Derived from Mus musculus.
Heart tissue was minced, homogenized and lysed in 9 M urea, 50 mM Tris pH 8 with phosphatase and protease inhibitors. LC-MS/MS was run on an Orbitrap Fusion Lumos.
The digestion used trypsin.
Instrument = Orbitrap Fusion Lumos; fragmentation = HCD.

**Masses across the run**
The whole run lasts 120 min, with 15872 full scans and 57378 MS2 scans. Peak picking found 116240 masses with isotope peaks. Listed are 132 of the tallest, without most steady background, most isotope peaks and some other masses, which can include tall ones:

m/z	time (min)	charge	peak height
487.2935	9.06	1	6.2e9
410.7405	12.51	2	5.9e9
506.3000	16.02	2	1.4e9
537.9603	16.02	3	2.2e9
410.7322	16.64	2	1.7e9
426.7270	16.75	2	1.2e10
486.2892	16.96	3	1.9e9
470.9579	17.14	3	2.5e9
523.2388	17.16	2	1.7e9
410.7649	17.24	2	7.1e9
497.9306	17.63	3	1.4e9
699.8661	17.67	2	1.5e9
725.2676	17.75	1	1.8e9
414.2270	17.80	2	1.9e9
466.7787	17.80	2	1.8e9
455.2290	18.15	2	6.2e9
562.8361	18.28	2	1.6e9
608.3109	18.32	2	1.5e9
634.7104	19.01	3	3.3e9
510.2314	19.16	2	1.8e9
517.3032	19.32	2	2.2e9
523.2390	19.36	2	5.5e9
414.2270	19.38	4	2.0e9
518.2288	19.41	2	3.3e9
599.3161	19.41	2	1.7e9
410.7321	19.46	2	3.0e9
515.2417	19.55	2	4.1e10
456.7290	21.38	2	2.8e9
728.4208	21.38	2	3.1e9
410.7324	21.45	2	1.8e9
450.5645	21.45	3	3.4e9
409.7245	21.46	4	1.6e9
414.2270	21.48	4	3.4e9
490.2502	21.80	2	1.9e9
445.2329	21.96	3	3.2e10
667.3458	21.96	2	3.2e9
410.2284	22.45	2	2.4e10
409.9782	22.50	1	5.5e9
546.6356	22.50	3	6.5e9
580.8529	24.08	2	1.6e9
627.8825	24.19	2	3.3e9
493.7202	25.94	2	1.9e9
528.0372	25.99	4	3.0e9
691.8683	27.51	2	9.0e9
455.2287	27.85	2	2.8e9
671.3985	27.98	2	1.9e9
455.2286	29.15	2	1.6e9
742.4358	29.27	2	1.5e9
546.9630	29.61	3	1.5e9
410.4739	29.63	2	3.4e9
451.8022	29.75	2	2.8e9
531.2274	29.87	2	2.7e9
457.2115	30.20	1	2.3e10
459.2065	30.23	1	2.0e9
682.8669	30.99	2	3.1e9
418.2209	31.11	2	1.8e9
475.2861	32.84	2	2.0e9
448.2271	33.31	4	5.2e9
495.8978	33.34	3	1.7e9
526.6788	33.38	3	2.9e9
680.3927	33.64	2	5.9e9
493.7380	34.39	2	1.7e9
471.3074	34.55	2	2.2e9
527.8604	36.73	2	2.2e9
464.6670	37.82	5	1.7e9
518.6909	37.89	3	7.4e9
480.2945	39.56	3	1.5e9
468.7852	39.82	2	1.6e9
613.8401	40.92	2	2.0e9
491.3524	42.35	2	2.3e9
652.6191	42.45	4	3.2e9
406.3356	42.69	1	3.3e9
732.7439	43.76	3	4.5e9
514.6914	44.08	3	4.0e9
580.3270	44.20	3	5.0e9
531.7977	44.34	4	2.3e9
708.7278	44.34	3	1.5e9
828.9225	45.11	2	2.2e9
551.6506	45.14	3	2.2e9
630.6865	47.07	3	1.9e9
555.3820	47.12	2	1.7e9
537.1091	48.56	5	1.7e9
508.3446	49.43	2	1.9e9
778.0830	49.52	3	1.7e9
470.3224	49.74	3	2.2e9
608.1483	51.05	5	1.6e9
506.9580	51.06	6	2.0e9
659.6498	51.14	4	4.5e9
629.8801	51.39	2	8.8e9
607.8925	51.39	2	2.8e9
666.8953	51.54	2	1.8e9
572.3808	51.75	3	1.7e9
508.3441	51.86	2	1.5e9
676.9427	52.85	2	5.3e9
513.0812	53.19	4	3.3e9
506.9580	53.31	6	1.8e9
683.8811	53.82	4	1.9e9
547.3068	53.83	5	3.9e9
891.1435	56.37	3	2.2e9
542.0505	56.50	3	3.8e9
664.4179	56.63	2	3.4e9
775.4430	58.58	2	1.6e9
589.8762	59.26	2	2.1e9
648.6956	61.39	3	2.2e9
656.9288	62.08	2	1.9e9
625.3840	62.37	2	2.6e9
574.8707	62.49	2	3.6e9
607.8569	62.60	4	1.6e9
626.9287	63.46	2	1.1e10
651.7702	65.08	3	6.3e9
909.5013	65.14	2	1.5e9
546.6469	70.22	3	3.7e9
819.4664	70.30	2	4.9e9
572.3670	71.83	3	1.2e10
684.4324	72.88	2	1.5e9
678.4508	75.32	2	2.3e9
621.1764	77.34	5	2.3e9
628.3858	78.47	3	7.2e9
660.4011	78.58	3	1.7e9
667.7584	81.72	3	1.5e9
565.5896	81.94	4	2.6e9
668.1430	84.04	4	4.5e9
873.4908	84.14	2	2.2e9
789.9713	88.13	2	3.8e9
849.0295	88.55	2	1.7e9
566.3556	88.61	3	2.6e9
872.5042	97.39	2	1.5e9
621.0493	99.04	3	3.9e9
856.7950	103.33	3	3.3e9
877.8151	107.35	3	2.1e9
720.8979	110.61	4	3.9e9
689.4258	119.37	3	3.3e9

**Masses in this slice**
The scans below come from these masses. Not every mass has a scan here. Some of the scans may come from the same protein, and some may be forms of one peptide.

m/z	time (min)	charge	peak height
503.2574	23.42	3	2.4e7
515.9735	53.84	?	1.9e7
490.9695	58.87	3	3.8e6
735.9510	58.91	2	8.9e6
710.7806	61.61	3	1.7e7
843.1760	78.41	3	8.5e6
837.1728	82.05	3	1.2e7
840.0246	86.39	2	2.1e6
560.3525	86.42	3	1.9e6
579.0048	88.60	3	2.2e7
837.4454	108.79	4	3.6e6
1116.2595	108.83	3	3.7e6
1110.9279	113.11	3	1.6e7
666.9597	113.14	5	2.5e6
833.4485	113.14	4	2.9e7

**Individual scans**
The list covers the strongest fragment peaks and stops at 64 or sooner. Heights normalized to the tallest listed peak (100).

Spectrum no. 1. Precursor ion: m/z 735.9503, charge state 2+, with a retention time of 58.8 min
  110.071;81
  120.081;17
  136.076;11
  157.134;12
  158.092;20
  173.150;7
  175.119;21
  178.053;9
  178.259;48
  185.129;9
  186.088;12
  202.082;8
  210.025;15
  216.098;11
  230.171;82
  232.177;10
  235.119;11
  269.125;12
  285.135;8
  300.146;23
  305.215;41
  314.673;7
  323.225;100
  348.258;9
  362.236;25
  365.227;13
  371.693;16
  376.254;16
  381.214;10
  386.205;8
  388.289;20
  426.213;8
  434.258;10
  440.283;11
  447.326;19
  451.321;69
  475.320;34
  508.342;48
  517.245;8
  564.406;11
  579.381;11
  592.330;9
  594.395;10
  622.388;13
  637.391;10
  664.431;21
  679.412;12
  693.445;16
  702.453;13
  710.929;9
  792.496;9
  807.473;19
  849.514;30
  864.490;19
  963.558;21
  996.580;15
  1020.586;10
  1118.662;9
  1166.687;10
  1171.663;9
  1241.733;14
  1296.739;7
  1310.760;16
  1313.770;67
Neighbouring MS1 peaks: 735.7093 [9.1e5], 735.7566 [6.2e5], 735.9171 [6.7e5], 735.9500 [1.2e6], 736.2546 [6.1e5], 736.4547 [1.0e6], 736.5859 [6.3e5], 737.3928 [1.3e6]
Fragment assignments:
451.321 y1 +K[TMTpro]
508.342 y2 +G
664.431 y4 +GV
792.496 y6 +GA
849.514 y7 +G
996.580 y8 +F
362.236 b1 +[TMTpro]-G
475.320 b2 +L
622.388 b3 +F
679.412 b4 +G
807.473 b6 +GA
864.490 b7 +G
963.558 b8 +V
1020.586 b9 +G
447.326 a2
594.395 a3
186.088 internal-GGA
120.081 imm. F
305.215 cleaved tag
Peptide candidates: {"[TMTpro]-GLFGGAGVGK[TMTpro]": "99%"}
Source protein: ATP synthase F(1) complex catalytic subunit beta, mitochondrial (Atp5f1b, P56480)

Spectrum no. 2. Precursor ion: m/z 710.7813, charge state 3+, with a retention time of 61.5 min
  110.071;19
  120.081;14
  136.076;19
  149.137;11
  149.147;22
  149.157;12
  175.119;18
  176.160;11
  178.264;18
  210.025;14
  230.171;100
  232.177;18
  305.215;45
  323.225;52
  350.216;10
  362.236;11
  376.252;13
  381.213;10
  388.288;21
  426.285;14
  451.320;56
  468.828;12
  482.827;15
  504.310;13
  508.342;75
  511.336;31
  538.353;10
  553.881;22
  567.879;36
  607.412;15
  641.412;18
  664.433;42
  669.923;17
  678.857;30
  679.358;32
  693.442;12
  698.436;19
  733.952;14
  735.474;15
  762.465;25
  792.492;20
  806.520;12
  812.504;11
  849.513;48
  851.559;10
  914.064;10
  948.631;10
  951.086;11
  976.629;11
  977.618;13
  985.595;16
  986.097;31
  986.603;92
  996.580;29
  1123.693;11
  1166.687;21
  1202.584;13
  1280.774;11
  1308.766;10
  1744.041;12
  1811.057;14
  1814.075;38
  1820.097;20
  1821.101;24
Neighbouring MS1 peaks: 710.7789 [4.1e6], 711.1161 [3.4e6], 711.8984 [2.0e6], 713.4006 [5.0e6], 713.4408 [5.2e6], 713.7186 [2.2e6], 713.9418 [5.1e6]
Compared with scan 1, this peptide measures about 659.44 Da heavier. Shared peaks include that scan's b1, y1, y2, y4, y6, y7 and y8.
Fragment assignments:
451.320 y1 +K[TMTpro]
508.342 y2 +G
607.412 y3 +V
664.433 y4 +G
735.474 y5 +A
792.492 y6 +G
849.513 y7 +G
996.580 y8 +F
1166.687 y10 +GL
362.236 b1 +[TMTpro]-G
851.559 b3 +GK[TMTpro]
426.285 b3^2
482.827 b4^2 +I
511.336 b5^2 +G
567.879 b6^2 +L
641.412 b7^2 +F
669.923 b8^2 +G
698.436 b9^2 +G
733.952 b10^2 +A
762.465 b11^2 +G
120.081 imm. F
305.215 cleaved tag
Peptide candidates: {"[TMTpro]-GGK[TMTpro]IGLFGGAGVGK[TMTpro]": "99%"}
Source protein: ATP synthase F(1) complex catalytic subunit beta, mitochondrial (Atp5f1b, P56480)

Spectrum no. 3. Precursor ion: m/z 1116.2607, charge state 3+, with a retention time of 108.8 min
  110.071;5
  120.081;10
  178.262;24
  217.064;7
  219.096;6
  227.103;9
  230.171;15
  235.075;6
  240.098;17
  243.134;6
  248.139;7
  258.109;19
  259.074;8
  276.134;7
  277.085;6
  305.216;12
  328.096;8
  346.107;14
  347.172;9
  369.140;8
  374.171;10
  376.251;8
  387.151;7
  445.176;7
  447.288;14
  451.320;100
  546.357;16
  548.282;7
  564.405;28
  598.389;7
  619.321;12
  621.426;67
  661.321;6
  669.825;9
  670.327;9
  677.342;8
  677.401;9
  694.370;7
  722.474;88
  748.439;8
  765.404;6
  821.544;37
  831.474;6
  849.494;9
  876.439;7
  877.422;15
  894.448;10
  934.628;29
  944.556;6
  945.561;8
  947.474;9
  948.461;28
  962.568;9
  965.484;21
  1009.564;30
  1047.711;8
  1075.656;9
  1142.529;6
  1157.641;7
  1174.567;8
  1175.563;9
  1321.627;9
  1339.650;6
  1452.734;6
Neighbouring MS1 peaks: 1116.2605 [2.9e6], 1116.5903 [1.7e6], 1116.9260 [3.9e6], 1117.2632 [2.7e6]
Fragment assignments:
451.320 y1 +K[TMTpro]
564.405 y2 +I
621.426 y3 +G
722.474 y4 +T
821.544 y5 +V
934.628 y6 +L
1047.711 y7 +I
276.134 b2 +QF
347.172 b3 +A
694.370 b6 +PIH
765.404 b7 +A
894.448 b8 +E
965.484 b9 +A
669.825 b12^2 +PEF
677.342 b6-NH3
876.439 b8-H2O
877.422 b8-NH3
947.474 b9-H2O
948.461 b9-NH3
1321.627 b12-NH3
661.321 b12-NH3^2
248.139 a2
217.064 internal-M[Oxidation]S-H2O
227.103 internal-PE
235.075 internal-M[Oxidation]S
240.098 internal-EQ-H2O
243.134 internal-IE
258.109 internal-EQ
259.074 internal-EM[Oxidation]-H2O
277.085 internal-EM[Oxidation]
369.140 internal-EQE-H2O
374.171 internal-PEF
387.151 internal-EQE
548.282 internal-PIHAE
619.321 internal-PIHAEA
110.071 imm. H
120.081 imm. F
305.216 cleaved tag
670.327 b12^2 isotope
Peptide candidates: {"QFAPIHAEAPEFIEM[Oxidation]SVEQEILVTGIK[TMTpro]": "99%"}
Source protein: ATP synthase F(1) complex catalytic subunit beta, mitochondrial (Atp5f1b, P56480)

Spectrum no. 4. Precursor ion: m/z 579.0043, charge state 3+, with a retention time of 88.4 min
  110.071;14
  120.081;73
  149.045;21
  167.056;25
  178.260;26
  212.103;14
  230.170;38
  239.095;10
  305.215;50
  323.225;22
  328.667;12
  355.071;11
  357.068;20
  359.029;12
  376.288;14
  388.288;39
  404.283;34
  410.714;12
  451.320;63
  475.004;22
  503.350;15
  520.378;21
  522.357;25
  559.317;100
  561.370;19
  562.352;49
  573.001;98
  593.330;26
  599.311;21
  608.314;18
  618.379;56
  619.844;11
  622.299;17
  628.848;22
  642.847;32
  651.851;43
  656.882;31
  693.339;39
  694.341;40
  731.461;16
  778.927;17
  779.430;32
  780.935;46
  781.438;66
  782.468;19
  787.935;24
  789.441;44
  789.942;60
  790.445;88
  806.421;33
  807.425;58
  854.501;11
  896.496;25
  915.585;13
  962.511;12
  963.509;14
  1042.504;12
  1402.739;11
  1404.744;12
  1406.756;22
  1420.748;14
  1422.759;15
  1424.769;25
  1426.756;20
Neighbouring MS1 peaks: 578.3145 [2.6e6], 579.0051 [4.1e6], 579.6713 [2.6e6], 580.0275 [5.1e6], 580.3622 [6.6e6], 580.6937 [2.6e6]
Fragment assignments: no ion series assigned
Peptide candidates: no peptide assigned

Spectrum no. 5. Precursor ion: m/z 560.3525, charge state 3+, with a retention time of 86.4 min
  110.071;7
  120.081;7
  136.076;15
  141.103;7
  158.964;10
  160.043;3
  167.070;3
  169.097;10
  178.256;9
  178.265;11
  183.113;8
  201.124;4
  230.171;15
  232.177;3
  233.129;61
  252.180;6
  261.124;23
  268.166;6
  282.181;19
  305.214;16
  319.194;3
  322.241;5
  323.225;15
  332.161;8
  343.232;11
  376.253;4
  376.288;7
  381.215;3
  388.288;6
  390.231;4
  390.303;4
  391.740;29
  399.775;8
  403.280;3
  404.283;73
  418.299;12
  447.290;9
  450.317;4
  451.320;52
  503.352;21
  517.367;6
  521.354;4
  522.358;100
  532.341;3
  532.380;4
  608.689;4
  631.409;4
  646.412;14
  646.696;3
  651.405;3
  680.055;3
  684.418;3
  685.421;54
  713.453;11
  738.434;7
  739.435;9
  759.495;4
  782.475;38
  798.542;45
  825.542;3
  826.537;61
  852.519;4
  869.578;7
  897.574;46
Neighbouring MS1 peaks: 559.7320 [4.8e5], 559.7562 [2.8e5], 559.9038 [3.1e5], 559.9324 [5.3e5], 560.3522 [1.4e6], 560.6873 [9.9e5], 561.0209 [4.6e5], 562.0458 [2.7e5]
Fragment assignments:
451.320 y1 +K[TMTpro]
522.358 y2 +A
685.421 y3 +Y
782.475 y4 +P
391.740 y4^2
404.283 b1 +[TMTpro]-V
503.352 b2 +V
713.453 b4 +D[Dehydrated]L
826.537 b5 +L
897.574 b6 +A
376.288 a1
798.542 a5
869.578 a6
141.103 internal-AP-CO
169.097 internal-AP
233.129 internal-PY-CO
261.124 internal-PY
282.181 internal-LAP
332.161 internal-APY
136.076 imm. Y
305.214 cleaved tag
Peptide candidates: {"[TMTpro]-VVD[Dehydrated]LLAPYAK[TMTpro]": "90%"}
Source protein: ATP synthase F(1) complex catalytic subunit beta, mitochondrial (Atp5f1b, P56480)

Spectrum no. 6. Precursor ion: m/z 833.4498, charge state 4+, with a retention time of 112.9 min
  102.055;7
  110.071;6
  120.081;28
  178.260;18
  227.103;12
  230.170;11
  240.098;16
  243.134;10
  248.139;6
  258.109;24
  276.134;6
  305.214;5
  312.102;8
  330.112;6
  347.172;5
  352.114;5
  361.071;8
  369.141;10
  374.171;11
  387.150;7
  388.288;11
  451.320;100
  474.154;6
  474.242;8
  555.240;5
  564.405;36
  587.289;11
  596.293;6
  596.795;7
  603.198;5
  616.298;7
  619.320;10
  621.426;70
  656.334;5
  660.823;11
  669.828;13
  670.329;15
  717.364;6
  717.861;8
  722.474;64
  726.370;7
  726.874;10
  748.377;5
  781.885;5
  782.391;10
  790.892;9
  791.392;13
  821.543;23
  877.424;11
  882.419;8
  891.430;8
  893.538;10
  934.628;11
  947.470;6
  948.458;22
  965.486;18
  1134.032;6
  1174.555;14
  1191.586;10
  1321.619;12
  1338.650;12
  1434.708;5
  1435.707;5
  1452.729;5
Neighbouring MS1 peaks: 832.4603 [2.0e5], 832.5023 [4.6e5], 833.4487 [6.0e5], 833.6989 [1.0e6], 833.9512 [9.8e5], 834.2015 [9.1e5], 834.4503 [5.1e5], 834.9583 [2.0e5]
Compared with scan 3, the neutral mass is about 15.99 Da lighter. Recurring here: scan 3's b9, b12^2, y1, y2, y3, y4, y5 and y6.
Fragment assignments:
451.320 y1 +K[TMTpro]
564.405 y2 +I
621.426 y3 +G
722.474 y4 +T
821.543 y5 +V
934.628 y6 +L
276.134 b2 +QF
347.172 b3 +A
965.486 b9
1191.586 b11 +PE
596.293 b11^2
1338.650 b12 +F
669.828 b12^2
726.370 b13^2 +I
790.892 b14^2 +E
748.377 b7-NH3
877.424 b8-NH3
947.470 b9-H2O
948.458 b9-NH3
474.242 b9-H2O^2
1174.555 b11-NH3
587.289 b11-H2O^2
1321.619 b12-NH3
660.823 b12-H2O^2
1434.708 b13-NH3
717.364 b13-H2O^2
717.861 b13-NH3^2
781.885 b14-H2O^2
1134.032 b20-NH3^2
248.139 a2
227.103 internal-PE
240.098 internal-EQ-H2O
243.134 internal-IE
258.109 internal-EQ
369.141 internal-EQE-H2O
374.171 internal-PEF
387.150 internal-EQE
616.298 internal-PEFIE
619.320 internal-PIHAEA
102.055 imm. E
110.071 imm. H
120.081 imm. F
305.214 cleaved tag
596.795 b11^2 isotope
670.329 b12^2 isotope
726.874 b13^2 isotope
791.392 b14^2 isotope
1435.707 b13-NH3 isotope
Peptide candidates: {"QFAPIHAEAPEFIEMSVEQEILVTGIK[TMTpro]": "99%"}
Source protein: ATP synthase F(1) complex catalytic subunit beta, mitochondrial (Atp5f1b, P56480)

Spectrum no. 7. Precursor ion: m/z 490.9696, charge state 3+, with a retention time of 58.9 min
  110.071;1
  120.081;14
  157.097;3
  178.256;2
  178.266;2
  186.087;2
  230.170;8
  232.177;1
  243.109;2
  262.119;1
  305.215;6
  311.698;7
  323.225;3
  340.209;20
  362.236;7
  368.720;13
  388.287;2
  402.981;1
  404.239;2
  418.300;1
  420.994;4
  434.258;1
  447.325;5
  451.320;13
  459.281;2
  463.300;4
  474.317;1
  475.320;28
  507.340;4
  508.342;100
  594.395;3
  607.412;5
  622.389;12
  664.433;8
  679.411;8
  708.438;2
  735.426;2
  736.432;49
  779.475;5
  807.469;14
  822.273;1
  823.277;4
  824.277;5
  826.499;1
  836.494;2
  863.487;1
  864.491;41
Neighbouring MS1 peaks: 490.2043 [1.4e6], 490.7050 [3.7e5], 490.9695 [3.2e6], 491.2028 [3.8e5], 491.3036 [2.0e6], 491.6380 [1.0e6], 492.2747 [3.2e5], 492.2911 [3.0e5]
The same neutral mass as scan 1, at another charge and at about the same time. Shared peaks include that scan's b2, b3, b4, b6, b7, y1, y2 and y4.
Fragment assignments:
451.320 y1 +K[TMTpro]
508.342 y2 +G
607.412 y3 +V
664.433 y4 +G
362.236 b1 +[TMTpro]-G
475.320 b2 +L
622.389 b3 +F
679.411 b4 +G
736.432 b5 +G
807.469 b6 +A
864.491 b7 +G
447.325 a2
594.395 a3
708.438 a5
779.475 a6
836.494 a7
157.097 internal-GV
186.087 internal-GGA
243.109 internal-GGAG
262.119 internal-FGG
120.081 imm. F
305.215 cleaved tag
Peptide candidates: {"[TMTpro]-GLFGGAGVGK[TMTpro]": "99%"}
Source protein: ATP synthase F(1) complex catalytic subunit beta, mitochondrial (Atp5f1b, P56480)

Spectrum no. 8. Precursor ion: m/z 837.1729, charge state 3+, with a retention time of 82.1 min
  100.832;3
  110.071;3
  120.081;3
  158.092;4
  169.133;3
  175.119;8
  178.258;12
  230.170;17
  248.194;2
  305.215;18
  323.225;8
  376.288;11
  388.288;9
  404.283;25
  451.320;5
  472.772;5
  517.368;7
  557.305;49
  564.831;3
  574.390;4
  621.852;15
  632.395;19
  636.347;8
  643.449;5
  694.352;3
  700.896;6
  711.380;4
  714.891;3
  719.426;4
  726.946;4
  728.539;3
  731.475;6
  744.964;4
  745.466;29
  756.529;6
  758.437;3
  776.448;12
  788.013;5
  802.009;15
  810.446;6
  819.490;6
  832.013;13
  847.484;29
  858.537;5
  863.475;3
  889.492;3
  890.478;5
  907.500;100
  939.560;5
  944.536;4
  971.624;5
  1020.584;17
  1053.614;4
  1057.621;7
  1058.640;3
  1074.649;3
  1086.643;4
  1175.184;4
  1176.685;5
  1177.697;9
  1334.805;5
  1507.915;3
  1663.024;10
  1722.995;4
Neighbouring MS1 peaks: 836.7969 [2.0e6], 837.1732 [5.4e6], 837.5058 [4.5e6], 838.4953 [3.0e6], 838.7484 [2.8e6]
Fragment assignments:
175.119 y1 +R
557.305 y5
711.380 y7 +GP
810.446 y8 +V
907.500 y9 +P
1020.584 y10 +I
726.946 y11^2 +K[TMTpro]
1663.024 y13 +PI
832.013 y13^2
939.560 y16^2 +SGA
1053.614 y18^2 +LD
404.283 b1 +[TMTpro]-V
517.368 b2 +L
632.395 b3 +D
719.426 b4 +S
776.448 b5 +G
847.484 b6 +A
944.536 b7 +P
1057.621 b8 +I
745.466 b9^2 +K[TMTpro]
802.009 b10^2 +I
158.092 y1-NH3
636.347 y6-H2O
694.352 y7-NH3
889.492 y9-H2O
890.478 y9-NH3
758.437 b5-H2O
376.288 a1
819.490 a6
643.449 internal-PIK[TMTpro]
756.529 internal-PIK[TMTpro]I
305.215 cleaved tag
Peptide candidates: {"[TMTpro]-VLDSGAPIK[TMTpro]IPVGPET[Dehydrated]LGR": "55%", "[TMTpro]-VLDSGAPIK[TMTpro]IPVGPE[Dehydrated]TLGR": "35%", "another sequence or form": "10%"}
Too few site-determining ions to place the modification firmly.
Source protein: ATP synthase F(1) complex catalytic subunit beta, mitochondrial (Atp5f1b, P56480)

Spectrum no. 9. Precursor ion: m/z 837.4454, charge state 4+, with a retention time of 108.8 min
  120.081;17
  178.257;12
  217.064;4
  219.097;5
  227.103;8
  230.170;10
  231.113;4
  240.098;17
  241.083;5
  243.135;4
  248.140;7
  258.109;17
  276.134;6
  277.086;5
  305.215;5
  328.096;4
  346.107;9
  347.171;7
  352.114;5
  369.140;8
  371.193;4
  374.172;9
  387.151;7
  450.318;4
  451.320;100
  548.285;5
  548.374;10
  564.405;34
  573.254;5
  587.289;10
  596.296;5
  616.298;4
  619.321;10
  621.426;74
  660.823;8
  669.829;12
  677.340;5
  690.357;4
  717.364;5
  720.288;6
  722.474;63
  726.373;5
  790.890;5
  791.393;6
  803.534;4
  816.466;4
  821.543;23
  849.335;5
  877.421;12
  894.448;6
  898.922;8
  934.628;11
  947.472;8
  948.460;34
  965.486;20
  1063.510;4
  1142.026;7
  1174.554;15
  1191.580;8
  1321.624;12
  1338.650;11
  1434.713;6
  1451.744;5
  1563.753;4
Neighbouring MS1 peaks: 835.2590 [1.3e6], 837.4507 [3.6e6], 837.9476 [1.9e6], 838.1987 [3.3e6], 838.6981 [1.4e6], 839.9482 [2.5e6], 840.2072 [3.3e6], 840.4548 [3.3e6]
Same neutral mass as scan 3, in a different charge state and at about the same time. The peaks in common include that scan's b9, b12^2, y1, y2, y3, y4, y5 and y6.
Fragment assignments:
451.320 y1 +K[TMTpro]
564.405 y2 +I
621.426 y3 +G
722.474 y4 +T
821.543 y5 +V
934.628 y6 +L
276.134 b2 +QF
347.171 b3 +A
894.448 b8
965.486 b9 +A
1191.580 b11 +PE
596.296 b11^2
1338.650 b12 +F
669.829 b12^2
1451.744 b13 +I
726.373 b13^2
790.890 b14^2 +E
803.534 y5-H2O
677.340 b6-NH3
877.421 b8-NH3
947.472 b9-H2O
948.460 b9-NH3
1174.554 b11-NH3
587.289 b11-H2O^2
1321.624 b12-NH3
660.823 b12-H2O^2
1434.713 b13-NH3
717.364 b13-H2O^2
1563.753 b14-NH3
898.922 b16-H2O^2
1142.026 b20-NH3^2
248.140 a2
227.103 internal-PE
240.098 internal-EQ-H2O
243.135 internal-IE
258.109 internal-EQ
277.086 internal-EM[Oxidation]
369.140 internal-EQE-H2O
371.193 internal-QEI
374.172 internal-PEF
387.151 internal-EQE
548.285 internal-PIHAE
616.298 internal-PEFIE
619.321 internal-PIHAEA
120.081 imm. F
305.215 cleaved tag
791.393 b14^2 isotope
Peptide candidates: {"QFAPIHAEAPEFIEM[Oxidation]SVEQEILVTGIK[TMTpro]": "99%"}
Source protein: ATP synthase F(1) complex catalytic subunit beta, mitochondrial (Atp5f1b, P56480)

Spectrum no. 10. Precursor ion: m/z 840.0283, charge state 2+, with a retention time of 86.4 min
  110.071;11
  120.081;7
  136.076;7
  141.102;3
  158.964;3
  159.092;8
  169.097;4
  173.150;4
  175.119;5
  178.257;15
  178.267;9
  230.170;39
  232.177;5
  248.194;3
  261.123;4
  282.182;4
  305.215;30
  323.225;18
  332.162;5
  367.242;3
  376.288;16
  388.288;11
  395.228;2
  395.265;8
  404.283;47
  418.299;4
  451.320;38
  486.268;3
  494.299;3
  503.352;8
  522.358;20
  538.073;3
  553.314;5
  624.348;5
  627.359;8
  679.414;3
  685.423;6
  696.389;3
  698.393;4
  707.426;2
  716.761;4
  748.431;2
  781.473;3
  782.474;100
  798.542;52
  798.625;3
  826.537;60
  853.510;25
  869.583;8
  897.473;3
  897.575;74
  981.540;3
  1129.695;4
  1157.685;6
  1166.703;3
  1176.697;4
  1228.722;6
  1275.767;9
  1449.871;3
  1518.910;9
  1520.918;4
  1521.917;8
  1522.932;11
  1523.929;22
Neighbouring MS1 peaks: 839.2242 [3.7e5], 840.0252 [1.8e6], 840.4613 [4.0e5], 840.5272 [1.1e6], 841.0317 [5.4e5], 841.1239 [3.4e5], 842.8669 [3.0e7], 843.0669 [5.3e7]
The same neutral mass as scan 5, in a different charge state and at about the same time. Shared peaks include that scan's b1, b2, b5, b6, y1, y2, y3 and y4.
Fragment assignments:
451.320 y1 +K[TMTpro]
522.358 y2 +A
685.423 y3 +Y
782.474 y4 +P
853.510 y5 +A
1176.697 y8 +D[Dehydrated]LL
1275.767 y9 +V
404.283 b1 +[TMTpro]-V
503.352 b2 +V
826.537 b5 +D[Dehydrated]LL
897.575 b6 +A
1157.685 b8 +PY
1228.722 b9 +A
376.288 a1
798.542 a5
869.583 a6
1129.695 a8
141.102 internal-AP-CO
169.097 internal-AP
261.123 internal-PY
282.182 internal-LAP
332.162 internal-APY
395.228 internal-D[Dehydrated]LLA
395.265 internal-LLAP
136.076 imm. Y
305.215 cleaved tag
Peptide candidates: {"[TMTpro]-VVD[Dehydrated]LLAPYAK[TMTpro]": "85%", "another sequence or form": "15%"}
Source protein: ATP synthase F(1) complex catalytic subunit beta, mitochondrial (Atp5f1b, P56480)

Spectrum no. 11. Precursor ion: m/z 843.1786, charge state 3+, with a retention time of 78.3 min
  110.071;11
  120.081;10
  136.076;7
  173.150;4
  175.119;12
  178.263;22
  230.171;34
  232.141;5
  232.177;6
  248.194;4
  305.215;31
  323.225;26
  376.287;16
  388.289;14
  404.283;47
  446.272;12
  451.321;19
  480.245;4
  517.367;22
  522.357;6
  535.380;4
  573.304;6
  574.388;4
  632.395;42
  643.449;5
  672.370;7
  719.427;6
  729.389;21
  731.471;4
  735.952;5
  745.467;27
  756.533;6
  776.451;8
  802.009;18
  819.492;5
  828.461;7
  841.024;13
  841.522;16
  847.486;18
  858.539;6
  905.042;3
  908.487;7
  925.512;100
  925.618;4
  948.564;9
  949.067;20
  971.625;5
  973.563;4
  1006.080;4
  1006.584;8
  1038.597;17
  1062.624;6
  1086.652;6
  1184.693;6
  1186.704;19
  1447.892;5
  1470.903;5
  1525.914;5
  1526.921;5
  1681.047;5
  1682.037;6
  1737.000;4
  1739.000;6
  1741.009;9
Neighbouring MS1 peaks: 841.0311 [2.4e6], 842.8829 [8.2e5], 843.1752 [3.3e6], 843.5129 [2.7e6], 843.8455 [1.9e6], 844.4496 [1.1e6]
Fragment assignments:
175.119 y1 +R
232.141 y2 +G
446.272 y4 +TL
672.370 y6 +PE
729.389 y7 +G
828.461 y8 +V
925.512 y9 +P
1038.597 y10 +I
1470.903 y11 +K[TMTpro]
735.952 y11^2
1681.047 y13 +PI
841.024 y13^2
948.564 y16^2 +SGA
1006.080 y17^2 +D
1062.624 y18^2 +L
404.283 b1 +[TMTpro]-V
517.367 b2 +L
632.395 b3 +D
719.427 b4 +S
776.451 b5 +G
847.486 b6 +A
745.467 b9^2 +PIK[TMTpro]
802.009 b10^2 +I
908.487 y9-NH3
841.522 b11-H2O^2
376.287 a1
819.492 a6
480.245 internal-PVGPE
643.449 internal-PIK[TMTpro]
756.533 internal-PIK[TMTpro]I
305.215 cleaved tag
949.067 y16^2 isotope
1006.584 y17^2 isotope
1682.037 y13 isotope
Peptide candidates: {"[TMTpro]-VLDSGAPIK[TMTpro]IPVGPETLGR": "99%"}
Source protein: ATP synthase F(1) complex catalytic subunit beta, mitochondrial (Atp5f1b, P56480)

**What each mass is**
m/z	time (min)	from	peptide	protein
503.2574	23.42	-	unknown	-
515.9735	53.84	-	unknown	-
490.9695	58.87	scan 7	[TMTpro]-GLFGGAGVGK[TMTpro]	Atp5f1b
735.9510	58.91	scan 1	[TMTpro]-GLFGGAGVGK[TMTpro]	Atp5f1b
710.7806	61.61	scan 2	[TMTpro]-GGK[TMTpro]IGLFGGAGVGK[TMTpro]	Atp5f1b
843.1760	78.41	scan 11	[TMTpro]-VLDSGAPIK[TMTpro]IPVGPETLGR	Atp5f1b
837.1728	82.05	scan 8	[TMTpro]-VLDSGAPIK[TMTpro]IPVGPET[Dehydrated]LGR (site uncertain)	Atp5f1b
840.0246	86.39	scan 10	[TMTpro]-VVD[Dehydrated]LLAPYAK[TMTpro]	Atp5f1b
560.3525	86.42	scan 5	[TMTpro]-VVD[Dehydrated]LLAPYAK[TMTpro]	Atp5f1b
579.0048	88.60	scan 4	unknown	-
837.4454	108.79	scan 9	QFAPIHAEAPEFIEM[Oxidation]SVEQEILVTGIK[TMTpro]	Atp5f1b
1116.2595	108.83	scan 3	QFAPIHAEAPEFIEM[Oxidation]SVEQEILVTGIK[TMTpro]	Atp5f1b
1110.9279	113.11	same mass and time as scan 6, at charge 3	QFAPIHAEAPEFIEMSVEQEILVTGIK[TMTpro]	Atp5f1b
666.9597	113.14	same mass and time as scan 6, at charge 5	QFAPIHAEAPEFIEMSVEQEILVTGIK[TMTpro]	Atp5f1b
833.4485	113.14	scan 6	QFAPIHAEAPEFIEMSVEQEILVTGIK[TMTpro]	Atp5f1b

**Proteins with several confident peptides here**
- Scans 1, 2, 3, 5, 6, 7, 8, 9, 10 and 11: 5 peptides of ATP synthase F(1) complex catalytic subunit beta, mitochondrial (Atp5f1b, P56480). These scans cover residues 125-143 and 162-212 of its 529 residues.